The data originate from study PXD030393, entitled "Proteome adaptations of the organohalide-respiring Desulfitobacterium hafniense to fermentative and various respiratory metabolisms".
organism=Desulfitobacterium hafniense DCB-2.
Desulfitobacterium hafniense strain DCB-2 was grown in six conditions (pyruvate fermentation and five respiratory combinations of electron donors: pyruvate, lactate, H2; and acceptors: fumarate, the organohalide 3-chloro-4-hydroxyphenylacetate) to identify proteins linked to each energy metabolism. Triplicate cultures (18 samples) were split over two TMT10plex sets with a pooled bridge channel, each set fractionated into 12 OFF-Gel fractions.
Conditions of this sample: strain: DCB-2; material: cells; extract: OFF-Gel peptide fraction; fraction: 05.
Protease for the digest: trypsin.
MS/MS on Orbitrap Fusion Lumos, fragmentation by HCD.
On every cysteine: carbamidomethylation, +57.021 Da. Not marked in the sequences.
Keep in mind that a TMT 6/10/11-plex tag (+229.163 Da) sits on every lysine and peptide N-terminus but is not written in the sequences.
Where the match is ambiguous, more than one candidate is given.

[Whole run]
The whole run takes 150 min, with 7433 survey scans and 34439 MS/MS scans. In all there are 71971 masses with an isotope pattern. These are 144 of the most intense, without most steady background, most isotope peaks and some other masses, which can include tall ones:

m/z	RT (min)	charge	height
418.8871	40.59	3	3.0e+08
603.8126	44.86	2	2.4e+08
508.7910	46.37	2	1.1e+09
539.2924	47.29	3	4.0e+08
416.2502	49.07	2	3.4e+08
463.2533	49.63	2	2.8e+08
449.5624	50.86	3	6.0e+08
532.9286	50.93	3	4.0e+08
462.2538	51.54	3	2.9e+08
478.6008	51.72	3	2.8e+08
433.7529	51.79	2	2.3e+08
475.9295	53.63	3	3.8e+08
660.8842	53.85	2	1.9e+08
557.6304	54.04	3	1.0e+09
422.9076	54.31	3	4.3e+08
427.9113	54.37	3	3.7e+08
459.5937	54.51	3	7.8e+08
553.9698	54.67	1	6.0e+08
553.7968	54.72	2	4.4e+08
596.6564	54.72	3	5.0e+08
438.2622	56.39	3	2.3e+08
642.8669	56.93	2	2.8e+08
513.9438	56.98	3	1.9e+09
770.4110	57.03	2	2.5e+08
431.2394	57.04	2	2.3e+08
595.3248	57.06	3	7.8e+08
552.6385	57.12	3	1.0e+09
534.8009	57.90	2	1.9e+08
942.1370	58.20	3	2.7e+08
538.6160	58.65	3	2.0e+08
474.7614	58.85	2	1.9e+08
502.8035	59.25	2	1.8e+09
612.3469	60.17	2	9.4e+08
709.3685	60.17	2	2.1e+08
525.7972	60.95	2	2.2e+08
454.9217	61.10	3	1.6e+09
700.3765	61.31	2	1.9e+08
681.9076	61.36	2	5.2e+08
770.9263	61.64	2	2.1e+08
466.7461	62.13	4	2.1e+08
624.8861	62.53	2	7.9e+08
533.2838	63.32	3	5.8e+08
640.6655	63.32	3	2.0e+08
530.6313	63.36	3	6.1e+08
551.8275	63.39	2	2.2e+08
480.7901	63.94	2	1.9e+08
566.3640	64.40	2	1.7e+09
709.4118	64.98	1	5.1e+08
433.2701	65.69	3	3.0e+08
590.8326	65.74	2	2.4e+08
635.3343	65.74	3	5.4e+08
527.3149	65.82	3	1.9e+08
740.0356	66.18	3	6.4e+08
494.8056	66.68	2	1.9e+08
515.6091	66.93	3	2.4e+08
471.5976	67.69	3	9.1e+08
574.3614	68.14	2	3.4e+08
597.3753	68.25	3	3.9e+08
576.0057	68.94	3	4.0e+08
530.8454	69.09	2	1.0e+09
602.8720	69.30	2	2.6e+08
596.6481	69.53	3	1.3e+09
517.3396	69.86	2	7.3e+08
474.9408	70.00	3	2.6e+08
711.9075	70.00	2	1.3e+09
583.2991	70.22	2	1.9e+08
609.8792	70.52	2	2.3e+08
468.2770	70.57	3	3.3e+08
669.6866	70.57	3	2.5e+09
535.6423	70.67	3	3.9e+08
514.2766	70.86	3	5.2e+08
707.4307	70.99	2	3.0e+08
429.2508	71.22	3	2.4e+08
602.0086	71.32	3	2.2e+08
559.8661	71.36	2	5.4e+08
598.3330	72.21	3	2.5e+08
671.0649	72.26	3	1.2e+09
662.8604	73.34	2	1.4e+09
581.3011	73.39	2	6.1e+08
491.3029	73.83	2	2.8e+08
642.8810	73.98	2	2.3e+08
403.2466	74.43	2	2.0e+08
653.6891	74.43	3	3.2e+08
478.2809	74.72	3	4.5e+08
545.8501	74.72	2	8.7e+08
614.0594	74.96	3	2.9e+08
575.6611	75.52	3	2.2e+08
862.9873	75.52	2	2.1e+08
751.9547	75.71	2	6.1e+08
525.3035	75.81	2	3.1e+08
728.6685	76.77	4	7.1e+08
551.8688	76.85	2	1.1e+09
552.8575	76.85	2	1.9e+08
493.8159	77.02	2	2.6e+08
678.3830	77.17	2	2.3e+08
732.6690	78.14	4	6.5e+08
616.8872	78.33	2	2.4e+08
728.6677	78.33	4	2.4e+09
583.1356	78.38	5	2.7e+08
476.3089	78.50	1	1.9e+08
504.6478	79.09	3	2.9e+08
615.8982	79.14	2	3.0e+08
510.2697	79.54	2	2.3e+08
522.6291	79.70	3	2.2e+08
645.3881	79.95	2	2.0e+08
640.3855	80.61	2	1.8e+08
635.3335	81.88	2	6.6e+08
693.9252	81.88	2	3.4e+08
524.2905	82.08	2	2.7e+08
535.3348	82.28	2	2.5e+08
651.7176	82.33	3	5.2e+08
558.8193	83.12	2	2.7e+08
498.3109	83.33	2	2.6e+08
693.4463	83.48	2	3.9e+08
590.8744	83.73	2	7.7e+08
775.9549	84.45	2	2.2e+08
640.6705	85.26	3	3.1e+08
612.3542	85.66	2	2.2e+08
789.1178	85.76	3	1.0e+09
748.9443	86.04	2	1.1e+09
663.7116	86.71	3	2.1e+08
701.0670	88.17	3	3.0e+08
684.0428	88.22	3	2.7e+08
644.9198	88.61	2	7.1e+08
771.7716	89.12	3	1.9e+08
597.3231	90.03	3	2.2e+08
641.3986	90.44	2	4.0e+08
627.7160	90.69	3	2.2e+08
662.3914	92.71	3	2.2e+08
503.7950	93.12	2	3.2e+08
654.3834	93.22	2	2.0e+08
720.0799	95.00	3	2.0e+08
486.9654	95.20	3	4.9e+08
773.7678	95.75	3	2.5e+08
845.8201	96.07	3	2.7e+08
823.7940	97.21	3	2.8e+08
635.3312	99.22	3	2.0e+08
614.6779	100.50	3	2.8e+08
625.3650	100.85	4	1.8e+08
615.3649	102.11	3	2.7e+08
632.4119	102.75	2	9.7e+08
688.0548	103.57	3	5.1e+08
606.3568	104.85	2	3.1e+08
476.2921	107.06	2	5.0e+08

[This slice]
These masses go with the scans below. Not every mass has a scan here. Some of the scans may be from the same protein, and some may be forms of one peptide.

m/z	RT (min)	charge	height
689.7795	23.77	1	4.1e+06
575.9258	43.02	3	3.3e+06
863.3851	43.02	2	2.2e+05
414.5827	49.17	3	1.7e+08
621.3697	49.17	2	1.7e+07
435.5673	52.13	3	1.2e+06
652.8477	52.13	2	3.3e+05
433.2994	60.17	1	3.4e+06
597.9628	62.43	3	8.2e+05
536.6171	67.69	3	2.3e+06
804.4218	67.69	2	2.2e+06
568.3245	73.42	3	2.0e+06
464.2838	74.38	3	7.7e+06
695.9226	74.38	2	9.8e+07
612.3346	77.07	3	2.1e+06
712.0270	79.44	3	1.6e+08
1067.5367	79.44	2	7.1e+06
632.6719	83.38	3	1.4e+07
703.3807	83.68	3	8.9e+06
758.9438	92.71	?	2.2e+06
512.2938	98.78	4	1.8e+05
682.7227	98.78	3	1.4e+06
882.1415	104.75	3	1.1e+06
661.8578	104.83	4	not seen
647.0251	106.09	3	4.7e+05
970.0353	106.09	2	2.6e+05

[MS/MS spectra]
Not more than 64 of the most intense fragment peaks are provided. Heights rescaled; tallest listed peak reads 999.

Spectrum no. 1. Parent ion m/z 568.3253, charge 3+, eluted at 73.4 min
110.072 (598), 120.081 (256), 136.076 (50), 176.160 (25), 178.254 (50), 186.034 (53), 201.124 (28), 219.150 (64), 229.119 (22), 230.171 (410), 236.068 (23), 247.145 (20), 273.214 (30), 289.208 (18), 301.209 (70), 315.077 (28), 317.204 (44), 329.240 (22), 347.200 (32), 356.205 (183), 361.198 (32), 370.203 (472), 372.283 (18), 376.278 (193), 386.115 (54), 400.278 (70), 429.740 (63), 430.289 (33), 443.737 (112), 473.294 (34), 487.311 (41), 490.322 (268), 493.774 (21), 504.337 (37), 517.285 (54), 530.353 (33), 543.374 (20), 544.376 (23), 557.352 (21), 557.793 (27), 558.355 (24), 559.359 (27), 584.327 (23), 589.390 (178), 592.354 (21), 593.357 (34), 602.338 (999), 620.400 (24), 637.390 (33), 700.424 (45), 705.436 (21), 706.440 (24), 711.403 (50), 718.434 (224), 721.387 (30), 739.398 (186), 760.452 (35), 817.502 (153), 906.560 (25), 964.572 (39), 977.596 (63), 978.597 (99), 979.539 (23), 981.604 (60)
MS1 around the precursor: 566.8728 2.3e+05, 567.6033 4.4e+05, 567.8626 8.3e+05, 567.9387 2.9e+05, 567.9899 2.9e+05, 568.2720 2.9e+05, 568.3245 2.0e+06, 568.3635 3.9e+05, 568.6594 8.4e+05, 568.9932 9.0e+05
Annotated peaks:
376.278  y1 +K
490.322  y2 +N
589.390  y3 +V
718.434  y4 +E
817.502  y5 +V
964.572  y6 +F
301.209  b1 +A
400.278  b2 +V
487.311  b3 +S
602.338  b4 +D
739.398  b5 +H
370.203  b5++
443.737  b6++ +F
557.793  b8++ +VE
473.294  y2-NH3
700.424  y4-H2O
584.327  b4-H2O
721.387  b5-H2O
361.198  b5-H2O++
273.214  a1
372.283  a2
711.403  a5
201.124  int. VE-CO
219.150  int. FV-CO
229.119  int. VE
247.145  int. FV
110.072  imm(H)
120.081  imm(F)
230.171  whole tag
ID: AVSDHFVEVNK
How sure: 99%
Source protein: DNA-damage-inducible protein D (Dhaf_4089, B8FT82)

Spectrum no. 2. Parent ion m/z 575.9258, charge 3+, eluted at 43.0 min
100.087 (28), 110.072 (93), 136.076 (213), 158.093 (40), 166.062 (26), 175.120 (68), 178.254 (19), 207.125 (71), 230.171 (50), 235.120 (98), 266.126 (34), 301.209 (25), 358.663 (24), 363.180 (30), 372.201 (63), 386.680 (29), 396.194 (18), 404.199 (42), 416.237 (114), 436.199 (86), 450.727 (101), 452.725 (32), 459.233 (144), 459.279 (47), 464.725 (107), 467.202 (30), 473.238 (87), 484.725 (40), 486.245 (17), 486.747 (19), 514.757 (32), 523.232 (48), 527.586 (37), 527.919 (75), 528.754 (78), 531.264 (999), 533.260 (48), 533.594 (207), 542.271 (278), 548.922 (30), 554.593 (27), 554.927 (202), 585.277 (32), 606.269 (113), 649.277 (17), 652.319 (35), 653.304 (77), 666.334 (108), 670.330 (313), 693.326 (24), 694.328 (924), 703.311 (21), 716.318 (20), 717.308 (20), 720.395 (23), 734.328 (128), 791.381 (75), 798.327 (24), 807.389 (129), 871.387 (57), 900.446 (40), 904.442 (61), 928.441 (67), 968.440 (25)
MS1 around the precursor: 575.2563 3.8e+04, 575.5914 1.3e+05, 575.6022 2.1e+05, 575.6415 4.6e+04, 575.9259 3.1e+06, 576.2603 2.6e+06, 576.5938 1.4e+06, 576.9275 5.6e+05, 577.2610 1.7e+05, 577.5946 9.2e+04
Annotated peaks:
175.120  y1 +R
436.199  y4 +GGM(+15.99)
523.232  y5 +S
798.327  y7 +QM(+15.99)
301.209  b1 +A
416.237  b2 +D
531.264  b3 +D
694.328  b4 +Y
791.381  b5 +P
928.441  b6 +H
464.725  b6++
528.754  b7++ +Q
158.093  y1-NH3
372.201  y4-CH4SO
459.233  y5-CH4SO
606.269  y6-CH4SO
734.328  y7-CH4SO
871.387  y8-CH4SO
968.440  y9-CH4SO
666.334  a4
900.446  a6
554.593  precursor-CH4SO+++
207.125  int. PH-CO
235.120  int. PH
266.126  int. HQ
363.180  int. PHQ
110.072  imm(H)
136.076  imm(Y)
230.171  whole tag
ID: ADDYPHQM(+15.99)SGGM(+15.99)R
How sure: 99%
Source protein: Oligopeptide/dipeptide ABC transporter, ATPase subunit (Dhaf_0456, B8G200)

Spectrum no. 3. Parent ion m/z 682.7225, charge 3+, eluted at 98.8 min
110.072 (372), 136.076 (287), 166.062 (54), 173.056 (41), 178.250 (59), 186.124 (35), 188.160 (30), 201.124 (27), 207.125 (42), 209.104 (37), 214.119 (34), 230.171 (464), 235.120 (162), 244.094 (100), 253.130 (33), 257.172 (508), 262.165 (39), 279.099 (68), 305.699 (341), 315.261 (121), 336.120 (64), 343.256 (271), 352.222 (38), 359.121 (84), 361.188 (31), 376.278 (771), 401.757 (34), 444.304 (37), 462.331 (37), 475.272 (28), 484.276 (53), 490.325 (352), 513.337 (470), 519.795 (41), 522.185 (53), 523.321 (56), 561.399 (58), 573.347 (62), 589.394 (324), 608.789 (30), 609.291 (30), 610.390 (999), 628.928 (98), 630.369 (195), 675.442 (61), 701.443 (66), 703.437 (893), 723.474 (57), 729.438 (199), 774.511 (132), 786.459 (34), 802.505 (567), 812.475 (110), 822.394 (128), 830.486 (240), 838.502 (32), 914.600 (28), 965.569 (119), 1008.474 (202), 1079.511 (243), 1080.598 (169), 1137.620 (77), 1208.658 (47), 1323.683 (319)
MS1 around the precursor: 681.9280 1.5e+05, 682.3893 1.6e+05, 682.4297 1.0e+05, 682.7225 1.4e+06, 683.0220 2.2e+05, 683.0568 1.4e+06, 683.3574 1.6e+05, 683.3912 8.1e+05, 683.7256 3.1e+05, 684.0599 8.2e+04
Annotated peaks:
376.278  y1 +K
513.337  y2 +H
257.172  y2++
610.390  y3 +P
305.699  y3++
723.474  y4 +I
838.502  y5 +D
343.256  b1 +L
490.325  b2 +F
589.394  b3 +V
703.437  b4 +N
802.505  b5 +V
965.569  b6 +Y
1080.598  b7 +D
1137.620  b8 +G
1208.658  b9 +A
1323.683  b10 +D
475.272  y7-NH3++
315.261  a1
462.331  a2
561.399  a3
675.442  a4
774.511  a5
173.056  int. DG
186.124  int. VN-CO
207.125  int. PH-CO
214.119  int. VN
235.120  int. PH
244.094  int. DGA
279.099  int. YD
336.120  int. YDG
359.121  int. DGAD
361.188  int. FVN
110.072  imm(H)
136.076  imm(Y)
230.171  whole tag
ID: LFVNVYDGADIPHK
How sure: 99%
Source protein: Peptidase M56 BlaR1 (Dhaf_2099, B8FRZ7)

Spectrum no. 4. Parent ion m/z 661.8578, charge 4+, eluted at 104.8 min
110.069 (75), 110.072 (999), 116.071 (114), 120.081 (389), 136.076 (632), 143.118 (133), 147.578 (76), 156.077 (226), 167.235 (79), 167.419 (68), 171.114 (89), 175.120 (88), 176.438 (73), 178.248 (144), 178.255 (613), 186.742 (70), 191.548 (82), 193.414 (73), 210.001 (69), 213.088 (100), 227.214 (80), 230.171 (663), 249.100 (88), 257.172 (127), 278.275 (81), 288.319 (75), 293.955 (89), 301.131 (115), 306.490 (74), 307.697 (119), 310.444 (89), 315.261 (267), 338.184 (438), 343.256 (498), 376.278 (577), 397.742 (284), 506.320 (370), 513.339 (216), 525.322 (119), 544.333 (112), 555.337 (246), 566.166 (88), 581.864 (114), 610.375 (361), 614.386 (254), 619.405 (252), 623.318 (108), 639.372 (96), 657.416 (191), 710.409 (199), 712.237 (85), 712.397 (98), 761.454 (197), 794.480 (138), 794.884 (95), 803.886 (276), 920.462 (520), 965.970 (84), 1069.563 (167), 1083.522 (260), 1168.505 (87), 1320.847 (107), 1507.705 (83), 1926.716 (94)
Annotated peaks:
175.120  y1 +R
338.184  y2 +Y
623.318  y5 +LGD
544.333  b3 +SNI
657.416  b4 +L
794.480  b5 +H
397.742  b5++
525.322  b8++ +VVG
581.864  b9++ +L
610.375  b10++ +G
110.072  imm(H)
136.076  imm(Y)
230.171  whole tag
ID: SNILHVVGLGPAGLESM(+15.99)TLGDYR
How sure: 90%
Source protein: MazG family protein (Dhaf_0134, B8FZC0)

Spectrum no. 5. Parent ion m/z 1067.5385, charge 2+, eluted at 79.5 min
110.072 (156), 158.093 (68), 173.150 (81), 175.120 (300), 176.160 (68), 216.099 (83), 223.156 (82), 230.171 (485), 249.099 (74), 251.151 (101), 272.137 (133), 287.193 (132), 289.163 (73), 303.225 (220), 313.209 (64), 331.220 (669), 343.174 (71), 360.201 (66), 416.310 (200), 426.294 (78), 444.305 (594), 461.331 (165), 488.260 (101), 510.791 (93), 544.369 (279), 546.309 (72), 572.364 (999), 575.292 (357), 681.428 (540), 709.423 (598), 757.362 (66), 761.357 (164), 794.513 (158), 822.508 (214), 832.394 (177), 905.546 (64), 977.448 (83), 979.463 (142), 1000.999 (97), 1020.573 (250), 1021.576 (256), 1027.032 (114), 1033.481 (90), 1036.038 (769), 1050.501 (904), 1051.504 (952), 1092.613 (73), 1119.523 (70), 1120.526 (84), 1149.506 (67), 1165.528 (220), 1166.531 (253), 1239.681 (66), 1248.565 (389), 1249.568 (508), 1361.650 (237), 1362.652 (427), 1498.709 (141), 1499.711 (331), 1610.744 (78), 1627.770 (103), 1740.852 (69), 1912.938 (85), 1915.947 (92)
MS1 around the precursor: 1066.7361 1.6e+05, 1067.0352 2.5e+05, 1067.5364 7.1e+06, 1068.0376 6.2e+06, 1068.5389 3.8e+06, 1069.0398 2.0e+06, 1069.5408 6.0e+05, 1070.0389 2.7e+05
Annotated peaks:
175.120  y1 +R
289.163  y2 +N
360.201  y3 +A
488.260  y4 +Q
575.292  y5 +S
761.357  y7 +GE
832.394  y8 +A
979.463  y9 +F
1050.501  y10 +A
1165.528  y11 +D
331.220  b1 +T
444.305  b2 +L
572.364  b3 +Q
709.423  b4 +H
822.508  b5 +L
158.093  y1-NH3
272.137  y2-NH3
343.174  y3-NH3
1033.481  y10-NH3
1248.565  y12-CH4SO
1361.650  y13-CH4SO
1498.709  y14-CH4SO
426.294  b2-H2O
905.546  b6-CH4SO
1020.573  b7-CH4SO
303.225  a1
416.310  a2
544.369  a3
681.428  a4
794.513  a5
216.099  int. SQ
223.156  int. HL-CO
251.151  int. HL
110.072  imm(H)
230.171  whole tag
1021.576  b7-CH4SO isotope
1051.504  y10 isotope
1166.531  y11 isotope
1249.568  y12-CH4SO isotope
ID: TLQHLM(+15.99)DAFAGESQANR
How sure: 99%
Source protein: Rubrerythrin (Dhaf_2295, B8FT92)

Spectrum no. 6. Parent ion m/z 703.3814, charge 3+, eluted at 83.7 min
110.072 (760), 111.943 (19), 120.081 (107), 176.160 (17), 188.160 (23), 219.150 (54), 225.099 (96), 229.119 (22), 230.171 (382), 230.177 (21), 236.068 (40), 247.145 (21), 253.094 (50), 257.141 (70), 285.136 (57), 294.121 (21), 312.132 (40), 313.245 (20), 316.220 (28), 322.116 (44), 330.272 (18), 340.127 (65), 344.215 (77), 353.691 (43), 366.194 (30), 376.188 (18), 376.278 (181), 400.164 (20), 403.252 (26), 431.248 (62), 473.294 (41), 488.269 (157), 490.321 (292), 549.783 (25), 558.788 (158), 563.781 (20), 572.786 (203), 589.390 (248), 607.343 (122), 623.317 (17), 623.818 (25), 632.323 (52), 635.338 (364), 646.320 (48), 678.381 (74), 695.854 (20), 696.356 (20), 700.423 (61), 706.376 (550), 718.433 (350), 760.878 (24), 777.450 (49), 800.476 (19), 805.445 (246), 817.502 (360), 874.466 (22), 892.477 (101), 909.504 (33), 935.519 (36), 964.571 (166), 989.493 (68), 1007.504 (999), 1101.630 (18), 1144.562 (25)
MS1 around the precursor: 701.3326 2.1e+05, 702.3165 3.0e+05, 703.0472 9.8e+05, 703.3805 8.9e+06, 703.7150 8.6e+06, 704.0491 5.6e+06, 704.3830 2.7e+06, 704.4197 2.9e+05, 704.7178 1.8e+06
Relative to scan 1, this peptide measures about 405.17 Da heavier. The peaks in common include that scan's y1, y2, y3, y4, y5 and y6. Moved by the same mass: scan 1's b1 to 706.376 (b5 here), b2 to 805.445 (b6 here), b3 to 892.477 (b7 here), b4 to 1007.504 (b8 here), b5 to 1144.562 (b9 here).
Annotated peaks:
376.278  y1 +K
490.321  y2 +N
589.390  y3 +V
718.433  y4 +E
817.502  y5 +V
964.571  y6 +F
1101.630  y7 +H
344.215  b1 +N
431.248  b2 +S
488.269  b3 +G
635.338  b4 +F
706.376  b5 +A
805.445  b6 +V
892.477  b7 +S
1007.504  b8 +D
1144.562  b9 +H
572.786  b9++
646.320  b10++ +F
695.854  b11++ +V
473.294  y2-NH3
700.423  y4-H2O
800.476  y5-NH3
874.466  b7-H2O
989.493  b8-H2O
563.781  b9-H2O++
316.220  a1
403.252  a2
607.343  a4
678.381  a5
777.450  a6
219.150  int. FV-CO
225.099  int. DH-CO
229.119  int. VE
247.145  int. FV
253.094  int. DH
257.141  int. HF-CO
285.136  int. HF
322.116  int. SDH-H2O
340.127  int. SDH
376.188  int. FVE
400.164  int. DHF
110.072  imm(H)
120.081  imm(F)
230.171  whole tag
696.356  b11++ isotope
ID: NSGFAVSDHFVEVNK
How sure: 99%
Source protein: DNA-damage-inducible protein D (Dhaf_4089, B8FT82)

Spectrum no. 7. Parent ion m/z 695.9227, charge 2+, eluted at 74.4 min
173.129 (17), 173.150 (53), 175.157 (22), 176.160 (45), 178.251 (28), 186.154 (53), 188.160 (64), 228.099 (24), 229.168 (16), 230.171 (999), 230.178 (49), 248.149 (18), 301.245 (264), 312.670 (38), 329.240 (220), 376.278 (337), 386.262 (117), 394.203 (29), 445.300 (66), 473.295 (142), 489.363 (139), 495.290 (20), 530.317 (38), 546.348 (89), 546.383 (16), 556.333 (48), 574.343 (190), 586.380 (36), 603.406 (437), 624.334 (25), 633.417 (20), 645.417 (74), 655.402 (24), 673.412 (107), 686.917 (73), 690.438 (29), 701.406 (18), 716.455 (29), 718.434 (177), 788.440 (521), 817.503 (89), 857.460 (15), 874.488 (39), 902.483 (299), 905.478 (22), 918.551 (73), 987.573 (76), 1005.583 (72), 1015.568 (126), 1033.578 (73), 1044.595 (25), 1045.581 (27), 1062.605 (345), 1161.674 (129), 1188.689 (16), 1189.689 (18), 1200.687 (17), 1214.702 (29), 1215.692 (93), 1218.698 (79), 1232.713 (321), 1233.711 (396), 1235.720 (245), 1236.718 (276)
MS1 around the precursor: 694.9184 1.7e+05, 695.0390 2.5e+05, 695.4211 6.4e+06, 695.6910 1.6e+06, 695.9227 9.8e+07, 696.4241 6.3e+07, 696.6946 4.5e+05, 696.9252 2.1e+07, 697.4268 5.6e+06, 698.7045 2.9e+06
Annotated peaks:
376.278  y1 +K
489.363  y2 +L
603.406  y3 +N
718.434  y4 +D
817.503  y5 +V
918.551  y6 +T
1005.583  y7 +S
1062.605  y8 +G
329.240  b1 +V
386.262  b2 +G
473.295  b3 +S
574.343  b4 +T
673.412  b5 +V
788.440  b6 +D
902.483  b7 +N
1015.568  b8 +L
586.380  y3-NH3
701.406  y4-NH3
987.573  y7-H2O
1044.595  y8-H2O
1045.581  y8-NH3
556.333  b4-H2O
655.402  b5-H2O
301.245  a1
445.300  a3
546.348  a4
645.417  a5
874.488  a7
686.917  precursor-H2O++
230.171  whole tag
ID: VGSTVDNLK
How sure: 99%
Source protein: Rubrerythrin (Dhaf_2295, B8FT92)

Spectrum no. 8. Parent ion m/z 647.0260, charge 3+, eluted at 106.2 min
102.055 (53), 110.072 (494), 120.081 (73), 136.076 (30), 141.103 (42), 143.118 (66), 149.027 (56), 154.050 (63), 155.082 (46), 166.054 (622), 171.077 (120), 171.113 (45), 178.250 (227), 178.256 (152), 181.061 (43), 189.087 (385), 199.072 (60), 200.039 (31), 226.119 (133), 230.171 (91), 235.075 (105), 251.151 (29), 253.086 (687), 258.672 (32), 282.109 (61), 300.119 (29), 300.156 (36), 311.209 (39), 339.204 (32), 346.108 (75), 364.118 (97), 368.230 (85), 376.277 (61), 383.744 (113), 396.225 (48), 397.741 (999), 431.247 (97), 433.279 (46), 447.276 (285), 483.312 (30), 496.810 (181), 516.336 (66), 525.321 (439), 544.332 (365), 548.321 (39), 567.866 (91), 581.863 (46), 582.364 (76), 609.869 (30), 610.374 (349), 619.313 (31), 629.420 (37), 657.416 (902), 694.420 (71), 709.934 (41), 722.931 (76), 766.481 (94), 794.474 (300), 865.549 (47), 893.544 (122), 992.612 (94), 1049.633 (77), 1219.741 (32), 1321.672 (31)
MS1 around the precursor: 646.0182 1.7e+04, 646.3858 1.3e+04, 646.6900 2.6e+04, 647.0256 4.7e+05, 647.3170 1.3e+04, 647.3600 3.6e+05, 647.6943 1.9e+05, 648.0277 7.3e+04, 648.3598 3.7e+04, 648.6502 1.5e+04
Compared with scan 4, this peptide measures about 705.35 Da lighter. The peaks in common include that scan's b3, b4, b5, b5++, b8++, b9++ and b10++.
Annotated peaks:
166.054  y1 +M(+15.99)
253.086  y2 +S
431.247  b2 +SN
544.332  b3 +I
657.416  b4 +L
794.474  b5 +H
397.741  b5++
893.544  b6 +V
447.276  b6++
992.612  b7 +V
496.810  b7++
1049.633  b8 +G
525.321  b8++
581.863  b9++ +L
1219.741  b10 +G
610.374  b10++
694.420  b12++ +PA
722.931  b13++ +G
189.087  y2-CH4SO
235.075  y2-H2O
364.118  y3-H2O
516.336  a3
629.420  a4
766.481  a5
865.549  a6
143.118  int. GL-CO
155.082  int. GP
171.113  int. GL
226.119  int. GPA
251.151  int. LH
300.156  int. GLE
339.204  int. LGPA
102.055  imm(E)
110.072  imm(H)
230.171  whole tag
ID: SNILHVVGLGPAGLESM(+15.99)
How sure: 99%
Source protein: MazG family protein (Dhaf_0134, B8FZC0)

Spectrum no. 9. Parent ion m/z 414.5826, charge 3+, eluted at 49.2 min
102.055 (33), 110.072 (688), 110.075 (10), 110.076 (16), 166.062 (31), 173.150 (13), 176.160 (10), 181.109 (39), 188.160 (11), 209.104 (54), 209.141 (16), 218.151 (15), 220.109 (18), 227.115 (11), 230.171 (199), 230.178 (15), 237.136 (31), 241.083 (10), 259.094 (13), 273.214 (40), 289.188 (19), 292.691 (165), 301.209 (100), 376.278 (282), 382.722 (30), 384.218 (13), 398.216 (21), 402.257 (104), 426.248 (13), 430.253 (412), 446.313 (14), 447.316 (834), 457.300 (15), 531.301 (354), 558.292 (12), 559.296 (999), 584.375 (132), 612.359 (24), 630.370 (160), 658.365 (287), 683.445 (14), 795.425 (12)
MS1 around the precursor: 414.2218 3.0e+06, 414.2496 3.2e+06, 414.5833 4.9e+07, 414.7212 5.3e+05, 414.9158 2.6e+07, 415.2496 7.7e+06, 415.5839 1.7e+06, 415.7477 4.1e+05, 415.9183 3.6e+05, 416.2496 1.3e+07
Annotated peaks:
376.278  y1 +K
447.316  y2 +A
584.375  y3 +H
292.691  y3++
683.445  y4 +V
301.209  b1 +A
430.253  b2 +E
559.296  b3 +E
658.365  b4 +V
795.425  b5 +H
398.216  b5++
273.214  a1
402.257  a2
531.301  a3
630.370  a4
181.109  int. HA-CO
209.104  int. HA
209.141  int. VH-CO
237.136  int. VH
241.083  int. EE-H2O
259.094  int. EE
102.055  imm(E)
110.072  imm(H)
230.171  whole tag
ID: AEEVHAK
How sure: 99%
Source protein: Rubrerythrin (Dhaf_2295, B8FT92)

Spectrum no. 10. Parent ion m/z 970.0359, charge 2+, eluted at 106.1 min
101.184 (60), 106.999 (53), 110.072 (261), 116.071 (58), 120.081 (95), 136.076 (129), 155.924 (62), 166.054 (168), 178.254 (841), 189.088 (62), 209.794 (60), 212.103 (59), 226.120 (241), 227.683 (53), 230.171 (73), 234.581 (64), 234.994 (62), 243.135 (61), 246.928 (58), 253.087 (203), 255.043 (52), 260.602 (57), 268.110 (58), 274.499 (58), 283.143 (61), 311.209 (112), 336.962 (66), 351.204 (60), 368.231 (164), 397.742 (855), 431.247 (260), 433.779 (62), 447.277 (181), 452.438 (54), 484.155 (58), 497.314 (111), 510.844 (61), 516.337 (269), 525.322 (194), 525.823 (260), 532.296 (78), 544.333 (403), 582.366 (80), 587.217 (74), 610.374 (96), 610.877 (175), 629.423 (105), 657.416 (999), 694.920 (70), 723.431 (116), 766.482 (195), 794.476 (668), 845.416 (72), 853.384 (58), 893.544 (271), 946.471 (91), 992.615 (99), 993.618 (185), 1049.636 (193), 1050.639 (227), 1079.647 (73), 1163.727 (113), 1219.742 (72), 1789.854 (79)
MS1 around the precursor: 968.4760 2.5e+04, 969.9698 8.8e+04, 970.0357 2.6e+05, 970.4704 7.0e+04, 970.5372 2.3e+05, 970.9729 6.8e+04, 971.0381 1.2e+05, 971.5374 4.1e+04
The same neutral mass as scan 8, in a different charge state and at about the same time. Shared peaks include scan 8's b6, b7, b8, b8++, b10, b10++, y1 and y2.
Annotated peaks:
166.054  y1 +M(+15.99)
253.087  y2 +S
431.247  b2 +SN
544.333  b3 +I
657.416  b4 +L
794.476  b5 +H
893.544  b6 +V
992.615  b7 +V
1049.636  b8 +G
525.322  b8++
1219.742  b10 +LG
610.374  b10++
189.088  y2-CH4SO
516.337  a3
629.423  a4
766.482  a5
226.120  int. GPA
243.135  int. LE
283.143  int. GPAG
110.072  imm(H)
230.171  whole tag
1050.639  b8 isotope
ID: SNILHVVGLGPAGLESM(+15.99)
How sure: 99%
Source protein: MazG family protein (Dhaf_0134, B8FZC0)

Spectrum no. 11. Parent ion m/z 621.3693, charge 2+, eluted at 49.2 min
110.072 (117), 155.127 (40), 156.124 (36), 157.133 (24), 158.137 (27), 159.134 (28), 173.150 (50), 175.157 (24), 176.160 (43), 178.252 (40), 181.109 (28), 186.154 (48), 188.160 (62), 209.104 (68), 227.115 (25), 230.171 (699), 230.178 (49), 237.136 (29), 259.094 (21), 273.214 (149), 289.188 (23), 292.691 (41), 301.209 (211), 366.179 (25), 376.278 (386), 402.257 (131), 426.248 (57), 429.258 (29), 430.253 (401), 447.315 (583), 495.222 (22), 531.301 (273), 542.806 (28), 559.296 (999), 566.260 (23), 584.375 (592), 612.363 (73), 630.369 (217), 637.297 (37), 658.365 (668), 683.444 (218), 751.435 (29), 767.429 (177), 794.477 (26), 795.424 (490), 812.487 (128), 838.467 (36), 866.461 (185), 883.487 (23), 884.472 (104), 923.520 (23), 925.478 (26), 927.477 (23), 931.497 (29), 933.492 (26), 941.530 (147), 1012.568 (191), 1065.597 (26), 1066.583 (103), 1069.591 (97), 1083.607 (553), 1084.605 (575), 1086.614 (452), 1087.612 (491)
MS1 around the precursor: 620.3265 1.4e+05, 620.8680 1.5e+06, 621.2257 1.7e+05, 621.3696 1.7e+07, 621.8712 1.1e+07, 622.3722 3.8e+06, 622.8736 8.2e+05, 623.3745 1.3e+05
Same neutral mass as scan 9, in a different charge state and at about the same time. Shared peaks include scan 9's b2, b3, b4, b5, y1, y2, y3 and y4.
Annotated peaks:
376.278  y1 +K
447.315  y2 +A
584.375  y3 +H
683.444  y4 +V
812.487  y5 +E
941.530  y6 +E
301.209  b1 +A
430.253  b2 +E
559.296  b3 +E
658.365  b4 +V
795.424  b5 +H
866.461  b6 +A
794.477  y5-H2O
923.520  y6-H2O
273.214  a1
402.257  a2
531.301  a3
630.369  a4
767.429  a5
838.467  a6
612.363  precursor-H2O++
181.109  int. HA-CO
209.104  int. HA
237.136  int. VH
259.094  int. EE
366.179  int. EVH
495.222  int. EEVH
110.072  imm(H)
230.171  whole tag
ID: AEEVHAK
How sure: 99%
Source protein: Rubrerythrin (Dhaf_2295, B8FT92)

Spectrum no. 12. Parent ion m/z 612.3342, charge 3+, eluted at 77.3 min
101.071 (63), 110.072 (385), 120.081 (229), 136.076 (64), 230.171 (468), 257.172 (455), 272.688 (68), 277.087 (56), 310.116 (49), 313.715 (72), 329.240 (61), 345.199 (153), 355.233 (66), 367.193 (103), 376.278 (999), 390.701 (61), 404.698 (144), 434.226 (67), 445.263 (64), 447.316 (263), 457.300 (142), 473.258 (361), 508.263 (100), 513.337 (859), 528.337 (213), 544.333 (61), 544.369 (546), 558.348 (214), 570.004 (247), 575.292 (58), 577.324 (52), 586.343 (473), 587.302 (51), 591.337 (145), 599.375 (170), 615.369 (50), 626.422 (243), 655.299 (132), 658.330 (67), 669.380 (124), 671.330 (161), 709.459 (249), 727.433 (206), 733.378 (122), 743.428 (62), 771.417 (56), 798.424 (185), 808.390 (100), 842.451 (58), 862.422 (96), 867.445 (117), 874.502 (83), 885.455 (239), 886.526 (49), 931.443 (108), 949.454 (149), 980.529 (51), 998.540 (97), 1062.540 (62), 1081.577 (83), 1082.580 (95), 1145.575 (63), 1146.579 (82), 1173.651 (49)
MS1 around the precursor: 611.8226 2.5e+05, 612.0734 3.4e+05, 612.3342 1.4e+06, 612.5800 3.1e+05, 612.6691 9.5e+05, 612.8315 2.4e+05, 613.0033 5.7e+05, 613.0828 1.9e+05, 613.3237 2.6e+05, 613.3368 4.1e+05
Annotated peaks:
376.278  y1 +K
513.337  y2 +H
257.172  y2++
626.422  y3 +I
313.715  y3++
345.199  b1 +D
473.258  b2 +Q
586.343  b3 +I
733.378  b4 +M(+15.99)
862.422  b5 +E
949.454  b6 +S
1062.540  b7 +L
709.459  y4-CH4SO
669.380  b4-CH4SO
798.424  b5-CH4SO
885.455  b6-CH4SO
931.443  b6-H2O
998.540  b7-CH4SO
1145.575  b8-CH4SO
445.263  a2
558.348  a3
277.087  int. M(+15.99)E
101.071  imm(Q)
110.072  imm(H)
230.171  whole tag
1146.579  b8-CH4SO isotope
ID: DQIM(+15.99)ESLM(+15.99)IHK
How sure: 99%
Source protein: Oligopeptide/dipeptide ABC transporter, ATPase subunit (Dhaf_0456, B8G200)

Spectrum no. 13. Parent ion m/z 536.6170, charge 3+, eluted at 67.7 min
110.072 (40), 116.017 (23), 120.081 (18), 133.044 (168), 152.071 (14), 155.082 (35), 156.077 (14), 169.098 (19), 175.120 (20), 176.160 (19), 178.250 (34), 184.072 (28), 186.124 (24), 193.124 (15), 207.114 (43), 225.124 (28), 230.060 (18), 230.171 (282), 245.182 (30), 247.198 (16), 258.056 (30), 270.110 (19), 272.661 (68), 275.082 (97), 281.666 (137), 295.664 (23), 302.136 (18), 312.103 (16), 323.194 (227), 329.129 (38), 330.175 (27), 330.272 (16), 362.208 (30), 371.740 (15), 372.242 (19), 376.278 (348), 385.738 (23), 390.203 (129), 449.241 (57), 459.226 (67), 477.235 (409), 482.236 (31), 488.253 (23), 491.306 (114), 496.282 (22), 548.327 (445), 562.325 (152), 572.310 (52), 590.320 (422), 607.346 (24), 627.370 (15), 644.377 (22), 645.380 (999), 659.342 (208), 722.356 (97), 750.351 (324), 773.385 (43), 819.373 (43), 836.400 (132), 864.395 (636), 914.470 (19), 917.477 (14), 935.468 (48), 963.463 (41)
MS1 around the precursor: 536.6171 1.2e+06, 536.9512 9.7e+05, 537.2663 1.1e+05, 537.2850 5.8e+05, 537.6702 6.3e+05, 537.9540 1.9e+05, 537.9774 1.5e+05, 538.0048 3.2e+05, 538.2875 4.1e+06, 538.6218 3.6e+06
Annotated peaks:
376.278  y1 +K
491.306  y2 +D
548.327  y3 +G
645.380  y4 +P
323.194  y4++
390.203  b1 +C
477.235  b2 +S
590.320  b3 +I
750.351  b4 +C
864.395  b5 +N
963.463  b6 +V
627.370  y4-H2O
459.226  b2-H2O
572.310  b3-H2O
362.208  a1
449.241  a2
562.325  a3
722.356  a4
836.400  a5
935.468  a6
155.082  int. PG
270.110  int. PGD
275.082  int. CN
133.044  imm(C(cam))
230.171  whole tag
ID: CSICNVPGDK
How sure: 99%
Source protein: Rubrerythrin (Dhaf_2295, B8FT92)

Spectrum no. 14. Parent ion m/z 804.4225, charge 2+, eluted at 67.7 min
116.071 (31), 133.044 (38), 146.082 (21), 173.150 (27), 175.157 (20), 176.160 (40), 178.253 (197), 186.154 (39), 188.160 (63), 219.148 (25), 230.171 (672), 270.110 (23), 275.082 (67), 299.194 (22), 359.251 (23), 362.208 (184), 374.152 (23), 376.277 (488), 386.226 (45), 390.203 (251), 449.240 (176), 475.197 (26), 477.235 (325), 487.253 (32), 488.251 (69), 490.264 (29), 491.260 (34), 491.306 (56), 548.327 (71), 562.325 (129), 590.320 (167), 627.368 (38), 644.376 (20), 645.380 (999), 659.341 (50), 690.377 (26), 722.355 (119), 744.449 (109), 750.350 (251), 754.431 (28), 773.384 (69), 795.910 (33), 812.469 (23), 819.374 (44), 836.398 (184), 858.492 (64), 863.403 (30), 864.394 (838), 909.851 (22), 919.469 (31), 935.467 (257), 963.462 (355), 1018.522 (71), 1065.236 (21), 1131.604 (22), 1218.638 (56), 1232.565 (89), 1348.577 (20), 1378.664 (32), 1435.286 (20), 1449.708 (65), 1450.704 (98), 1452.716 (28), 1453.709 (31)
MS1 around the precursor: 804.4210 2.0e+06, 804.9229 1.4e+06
Same neutral mass as scan 13, in a different charge state and at about the same time. Recurring here: scan 13's b3, b4, b5, b6, y1, y2, y3 and y4.
Annotated peaks:
376.277  y1 +K
491.306  y2 +D
548.327  y3 +G
645.380  y4 +P
744.449  y5 +V
858.492  y6 +N
1018.522  y7 +C
1131.604  y8 +I
1218.638  y9 +S
390.203  b1 +C
477.235  b2 +S
590.320  b3 +I
750.350  b4 +C
864.394  b5 +N
963.462  b6 +V
1232.565  b9 +PGD
359.251  y1-NH3
627.368  y4-H2O
362.208  a1
449.240  a2
562.325  a3
722.355  a4
836.398  a5
935.467  a6
795.910  precursor-NH3++
270.110  int. PGD
275.082  int. CN
374.152  int. CNV
475.197  int. SICN
133.044  imm(C(cam))
230.171  whole tag
ID: CSICNVPGDK
How sure: 99%
Source protein: Rubrerythrin (Dhaf_2295, B8FT92)

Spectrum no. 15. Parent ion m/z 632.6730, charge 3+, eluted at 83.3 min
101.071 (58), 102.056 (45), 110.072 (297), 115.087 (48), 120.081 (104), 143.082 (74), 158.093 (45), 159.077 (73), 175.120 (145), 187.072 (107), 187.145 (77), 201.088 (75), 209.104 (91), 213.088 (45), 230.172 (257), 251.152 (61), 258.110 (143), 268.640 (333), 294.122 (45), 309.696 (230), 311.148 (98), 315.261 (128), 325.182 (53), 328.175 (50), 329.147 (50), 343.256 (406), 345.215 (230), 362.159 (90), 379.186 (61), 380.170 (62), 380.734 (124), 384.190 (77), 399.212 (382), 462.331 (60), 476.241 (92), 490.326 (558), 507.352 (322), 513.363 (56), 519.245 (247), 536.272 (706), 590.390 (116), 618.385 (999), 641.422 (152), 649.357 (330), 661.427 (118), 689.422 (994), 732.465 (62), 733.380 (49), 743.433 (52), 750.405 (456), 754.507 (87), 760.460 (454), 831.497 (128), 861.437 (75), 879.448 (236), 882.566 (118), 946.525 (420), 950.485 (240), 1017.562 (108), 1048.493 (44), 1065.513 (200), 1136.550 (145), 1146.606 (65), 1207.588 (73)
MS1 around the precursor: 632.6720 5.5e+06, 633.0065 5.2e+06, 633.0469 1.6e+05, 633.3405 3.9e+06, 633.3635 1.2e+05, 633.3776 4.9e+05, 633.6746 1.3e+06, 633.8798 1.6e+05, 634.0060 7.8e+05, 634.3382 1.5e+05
Annotated peaks:
175.120  y1 +R
328.175  y2 +H(+15.99)
399.212  y3 +A
536.272  y4 +H
268.640  y4++
649.357  y5 +L
325.182  y5++
750.405  y6 +T
879.448  y7 +E
950.485  y8 +A
1065.513  y9 +D
1136.550  y10 +A
1207.588  y11 +A
343.256  b1 +L
490.326  b2 +F
618.385  b3 +Q
689.422  b4 +A
760.460  b5 +A
831.497  b6 +A
946.525  b7 +D
1017.562  b8 +A
1146.606  b9 +E
158.093  y1-NH3
311.148  y2-NH3
519.245  y4-NH3
733.380  y6-NH3
1048.493  y9-NH3
743.433  b5-NH3
315.261  a1
462.331  a2
590.390  a3
661.427  a4
732.465  a5
115.087  int. AA-CO
143.082  int. AA
159.077  int. AD-CO
187.072  int. AD
201.088  int. AE
209.104  int. HA
251.152  int. LH
258.110  int. AAD
329.147  int. AAAD
362.159  int. HAH(+15.99)
101.071  imm(Q)
102.056  imm(E)
110.072  imm(H)
120.081  imm(F)
230.172  whole tag
ID: LFQAAADAETLHAH(+15.99)R
How sure: 90%
Source protein: Rubrerythrin (Dhaf_2295, B8FT92)

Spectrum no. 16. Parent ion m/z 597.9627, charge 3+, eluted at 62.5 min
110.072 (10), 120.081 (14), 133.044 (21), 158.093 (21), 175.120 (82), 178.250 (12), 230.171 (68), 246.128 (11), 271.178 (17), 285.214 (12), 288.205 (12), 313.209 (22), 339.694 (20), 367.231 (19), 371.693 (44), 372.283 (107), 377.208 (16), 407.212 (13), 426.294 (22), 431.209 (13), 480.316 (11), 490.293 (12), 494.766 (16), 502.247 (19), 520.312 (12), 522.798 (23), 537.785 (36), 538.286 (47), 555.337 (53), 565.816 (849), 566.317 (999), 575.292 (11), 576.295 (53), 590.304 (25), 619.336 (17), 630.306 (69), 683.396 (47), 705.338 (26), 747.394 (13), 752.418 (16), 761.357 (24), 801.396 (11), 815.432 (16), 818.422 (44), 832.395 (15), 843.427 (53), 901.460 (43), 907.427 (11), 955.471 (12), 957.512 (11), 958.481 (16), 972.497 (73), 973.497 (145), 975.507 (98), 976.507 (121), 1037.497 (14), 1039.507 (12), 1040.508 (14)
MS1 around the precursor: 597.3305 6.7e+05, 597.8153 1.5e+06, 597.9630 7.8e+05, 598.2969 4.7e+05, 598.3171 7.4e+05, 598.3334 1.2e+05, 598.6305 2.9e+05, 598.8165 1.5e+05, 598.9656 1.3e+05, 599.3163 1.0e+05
Relative to scan 5, the neutral mass is about 342.20 Da lighter. Shared peaks include that scan's y1, y5, y7 and y8. Moved by the same mass: that scan's b4 to 367.231 (b1 here), b5 to 480.316 (b2 here).
Annotated peaks:
175.120  y1 +R
575.292  y5
761.357  y7 +GE
832.395  y8 +A
367.231  b1 +H
480.316  b2 +L
371.693  b4++ +M(+15.99)D
407.212  b5++ +A
158.093  y1-NH3
110.072  imm(H)
120.081  imm(F)
230.171  whole tag
ID: HLM(+15.99)DAFAGESQANR
How sure: 90%
Source protein: Rubrerythrin (Dhaf_2295, B8FT92)

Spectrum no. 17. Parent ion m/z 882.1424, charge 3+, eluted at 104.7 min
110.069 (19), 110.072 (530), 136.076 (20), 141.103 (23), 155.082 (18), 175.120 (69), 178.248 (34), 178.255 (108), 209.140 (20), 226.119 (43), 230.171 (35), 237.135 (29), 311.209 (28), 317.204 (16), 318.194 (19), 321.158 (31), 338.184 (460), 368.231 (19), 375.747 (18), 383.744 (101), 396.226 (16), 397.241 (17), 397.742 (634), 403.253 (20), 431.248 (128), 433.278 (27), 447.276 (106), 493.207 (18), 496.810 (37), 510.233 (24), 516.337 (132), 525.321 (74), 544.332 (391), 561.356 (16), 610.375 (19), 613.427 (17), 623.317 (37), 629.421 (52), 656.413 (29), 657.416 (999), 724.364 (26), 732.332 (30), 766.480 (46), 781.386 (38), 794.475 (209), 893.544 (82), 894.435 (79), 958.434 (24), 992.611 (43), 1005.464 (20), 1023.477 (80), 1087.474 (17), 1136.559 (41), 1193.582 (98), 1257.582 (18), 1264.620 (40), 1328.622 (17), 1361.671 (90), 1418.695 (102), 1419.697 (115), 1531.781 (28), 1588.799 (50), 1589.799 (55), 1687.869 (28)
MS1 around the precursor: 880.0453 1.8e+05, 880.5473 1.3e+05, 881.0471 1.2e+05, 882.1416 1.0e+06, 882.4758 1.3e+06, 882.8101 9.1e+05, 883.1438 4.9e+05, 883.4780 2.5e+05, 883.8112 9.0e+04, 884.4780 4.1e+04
The same neutral mass as scan 4, in a different charge state and at about the same time. The peaks in common include scan 4's b4, b5, b5++, b8++, b10++, y1, y2 and y5.
Annotated peaks:
175.120  y1 +R
338.184  y2 +Y
510.233  y4 +GD
623.317  y5 +L
724.364  y6 +T
958.434  y8 +SM(+15.99)
1087.474  y9 +E
1257.582  y11 +GL
1328.622  y12 +A
317.204  b1 +S
431.248  b2 +N
544.332  b3 +I
657.416  b4 +L
794.475  b5 +H
397.742  b5++
893.544  b6 +V
447.276  b6++
992.611  b7 +V
496.810  b7++
525.321  b8++ +G
610.375  b10++ +LG
321.158  y2-NH3
493.207  y4-NH3
894.435  y8-CH4SO
1023.477  y9-CH4SO
1136.559  y10-CH4SO
1193.582  y11-CH4SO
1264.620  y12-CH4SO
1361.671  y13-CH4SO
1418.695  y14-CH4SO
1531.781  y15-CH4SO
1588.799  y16-CH4SO
1687.869  y17-CH4SO
403.253  a2
516.337  a3
629.421  a4
766.480  a5
155.082  int. GP
209.140  int. HV-CO
226.119  int. GPA
237.135  int. HV
110.072  imm(H)
136.076  imm(Y)
230.171  whole tag
1419.697  y14-CH4SO isotope
1589.799  y16-CH4SO isotope
ID: SNILHVVGLGPAGLESM(+15.99)TLGDYR
How sure: 99%
Source protein: MazG family protein (Dhaf_0134, B8FZC0)

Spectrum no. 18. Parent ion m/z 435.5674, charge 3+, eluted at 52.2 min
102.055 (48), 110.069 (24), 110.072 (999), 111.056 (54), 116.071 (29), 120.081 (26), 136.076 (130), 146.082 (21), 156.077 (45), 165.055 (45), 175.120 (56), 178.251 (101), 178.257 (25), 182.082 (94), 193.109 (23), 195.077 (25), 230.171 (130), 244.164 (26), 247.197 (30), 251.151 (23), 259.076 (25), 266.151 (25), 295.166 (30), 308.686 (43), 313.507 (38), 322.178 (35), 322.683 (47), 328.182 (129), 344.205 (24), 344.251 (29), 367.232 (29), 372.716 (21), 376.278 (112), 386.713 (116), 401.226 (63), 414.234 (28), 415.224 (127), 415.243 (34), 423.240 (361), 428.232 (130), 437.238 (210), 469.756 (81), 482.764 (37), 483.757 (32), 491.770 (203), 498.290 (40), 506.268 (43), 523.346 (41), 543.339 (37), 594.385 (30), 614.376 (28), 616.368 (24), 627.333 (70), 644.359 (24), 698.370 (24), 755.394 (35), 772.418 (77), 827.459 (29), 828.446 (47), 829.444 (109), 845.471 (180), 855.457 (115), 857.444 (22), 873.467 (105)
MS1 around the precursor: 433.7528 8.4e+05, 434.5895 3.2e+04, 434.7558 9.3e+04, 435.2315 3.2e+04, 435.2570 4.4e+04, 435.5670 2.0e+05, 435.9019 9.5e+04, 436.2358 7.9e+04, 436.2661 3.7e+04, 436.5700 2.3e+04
Annotated peaks:
182.082  y1 +Y
295.166  y2 +L
644.359  b3 +REE
322.683  b3++
772.418  b5 +AG
386.713  b5++
873.467  b6 +T
437.238  b6++
498.290  b2-NH3
627.333  b3-NH3
698.370  b4-NH3
755.394  b5-NH3
855.457  b6-H2O
428.232  b6-H2O++
616.368  a3
845.471  a6
251.151  int. HL
102.055  imm(E)
110.072  imm(H)
136.076  imm(Y)
230.171  whole tag
ID: REEAGTHLY
How sure: 98%
Source protein: GCN5-related N-acetyltransferase (Dhaf_2123, B8FS21)

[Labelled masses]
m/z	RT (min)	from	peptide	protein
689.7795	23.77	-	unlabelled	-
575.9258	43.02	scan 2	ADDYPHQM(+15.99)SGGM(+15.99)R	Oligopeptide/dipeptide ABC transporter, ATPase subunit (B8G200)
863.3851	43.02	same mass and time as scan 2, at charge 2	ADDYPHQM(+15.99)SGGM(+15.99)R	Oligopeptide/dipeptide ABC transporter, ATPase subunit (B8G200)
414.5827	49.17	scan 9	AEEVHAK	Rubrerythrin (B8FT92)
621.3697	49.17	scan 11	AEEVHAK	Rubrerythrin (B8FT92)
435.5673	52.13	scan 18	REEAGTHLY	GCN5-related N-acetyltransferase (B8FS21)
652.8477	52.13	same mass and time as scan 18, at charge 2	REEAGTHLY	GCN5-related N-acetyltransferase (B8FS21)
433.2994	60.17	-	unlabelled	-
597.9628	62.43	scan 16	HLM(+15.99)DAFAGESQANR	Rubrerythrin (B8FT92)
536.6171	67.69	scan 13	CSICNVPGDK	Rubrerythrin (B8FT92)
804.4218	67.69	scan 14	CSICNVPGDK	Rubrerythrin (B8FT92)
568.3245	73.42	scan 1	AVSDHFVEVNK	DNA-damage-inducible protein D (B8FT82)
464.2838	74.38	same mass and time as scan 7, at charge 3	VGSTVDNLK	Rubrerythrin (B8FT92)
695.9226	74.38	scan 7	VGSTVDNLK	Rubrerythrin (B8FT92)
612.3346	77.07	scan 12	DQIM(+15.99)ESLM(+15.99)IHK	Oligopeptide/dipeptide ABC transporter, ATPase subunit (B8G200)
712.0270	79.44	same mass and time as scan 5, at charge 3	TLQHLM(+15.99)DAFAGESQANR	Rubrerythrin (B8FT92)
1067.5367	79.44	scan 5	TLQHLM(+15.99)DAFAGESQANR	Rubrerythrin (B8FT92)
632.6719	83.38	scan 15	LFQAAADAETLHAH(+15.99)R	Rubrerythrin (B8FT92)
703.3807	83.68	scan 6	NSGFAVSDHFVEVNK	DNA-damage-inducible protein D (B8FT82)
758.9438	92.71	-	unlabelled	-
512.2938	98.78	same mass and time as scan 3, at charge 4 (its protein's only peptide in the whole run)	LFVNVYDGADIPHK	Peptidase M56 BlaR1 (B8FRZ7) (rests on one peptide)
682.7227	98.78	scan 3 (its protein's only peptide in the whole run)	LFVNVYDGADIPHK	Peptidase M56 BlaR1 (B8FRZ7) (rests on one peptide)
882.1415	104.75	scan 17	SNILHVVGLGPAGLESM(+15.99)TLGDYR	MazG family protein (B8FZC0)
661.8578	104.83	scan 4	SNILHVVGLGPAGLESM(+15.99)TLGDYR	MazG family protein (B8FZC0)
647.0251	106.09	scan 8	SNILHVVGLGPAGLESM(+15.99)	MazG family protein (B8FZC0)
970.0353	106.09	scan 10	SNILHVVGLGPAGLESM(+15.99)	MazG family protein (B8FZC0)

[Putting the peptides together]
- Scans 1 and 6: 2 peptides of DNA-damage-inducible protein D (Dhaf_4089, B8FT82). These scans cover residues 56-70 of its 285 residues.
- Scans 2 and 12: 2 peptides of Oligopeptide/dipeptide ABC transporter, ATPase subunit (Dhaf_0456, B8G200). These scans cover residues 109-119 and 146-158 of its 332 residues.
- Scans 4, 8, 10 and 17: 2 peptides of MazG family protein (Dhaf_0134, B8FZC0). These scans cover residues 2-24 of its 493 residues.
- Scans 5, 7, 9, 11, 13, 14, 15 and 16: 6 peptides of Rubrerythrin (Dhaf_2295, B8FT92). These scans cover residues 6-22, 42-56, 64-72, 111-117 and 151-160 of its 164 residues.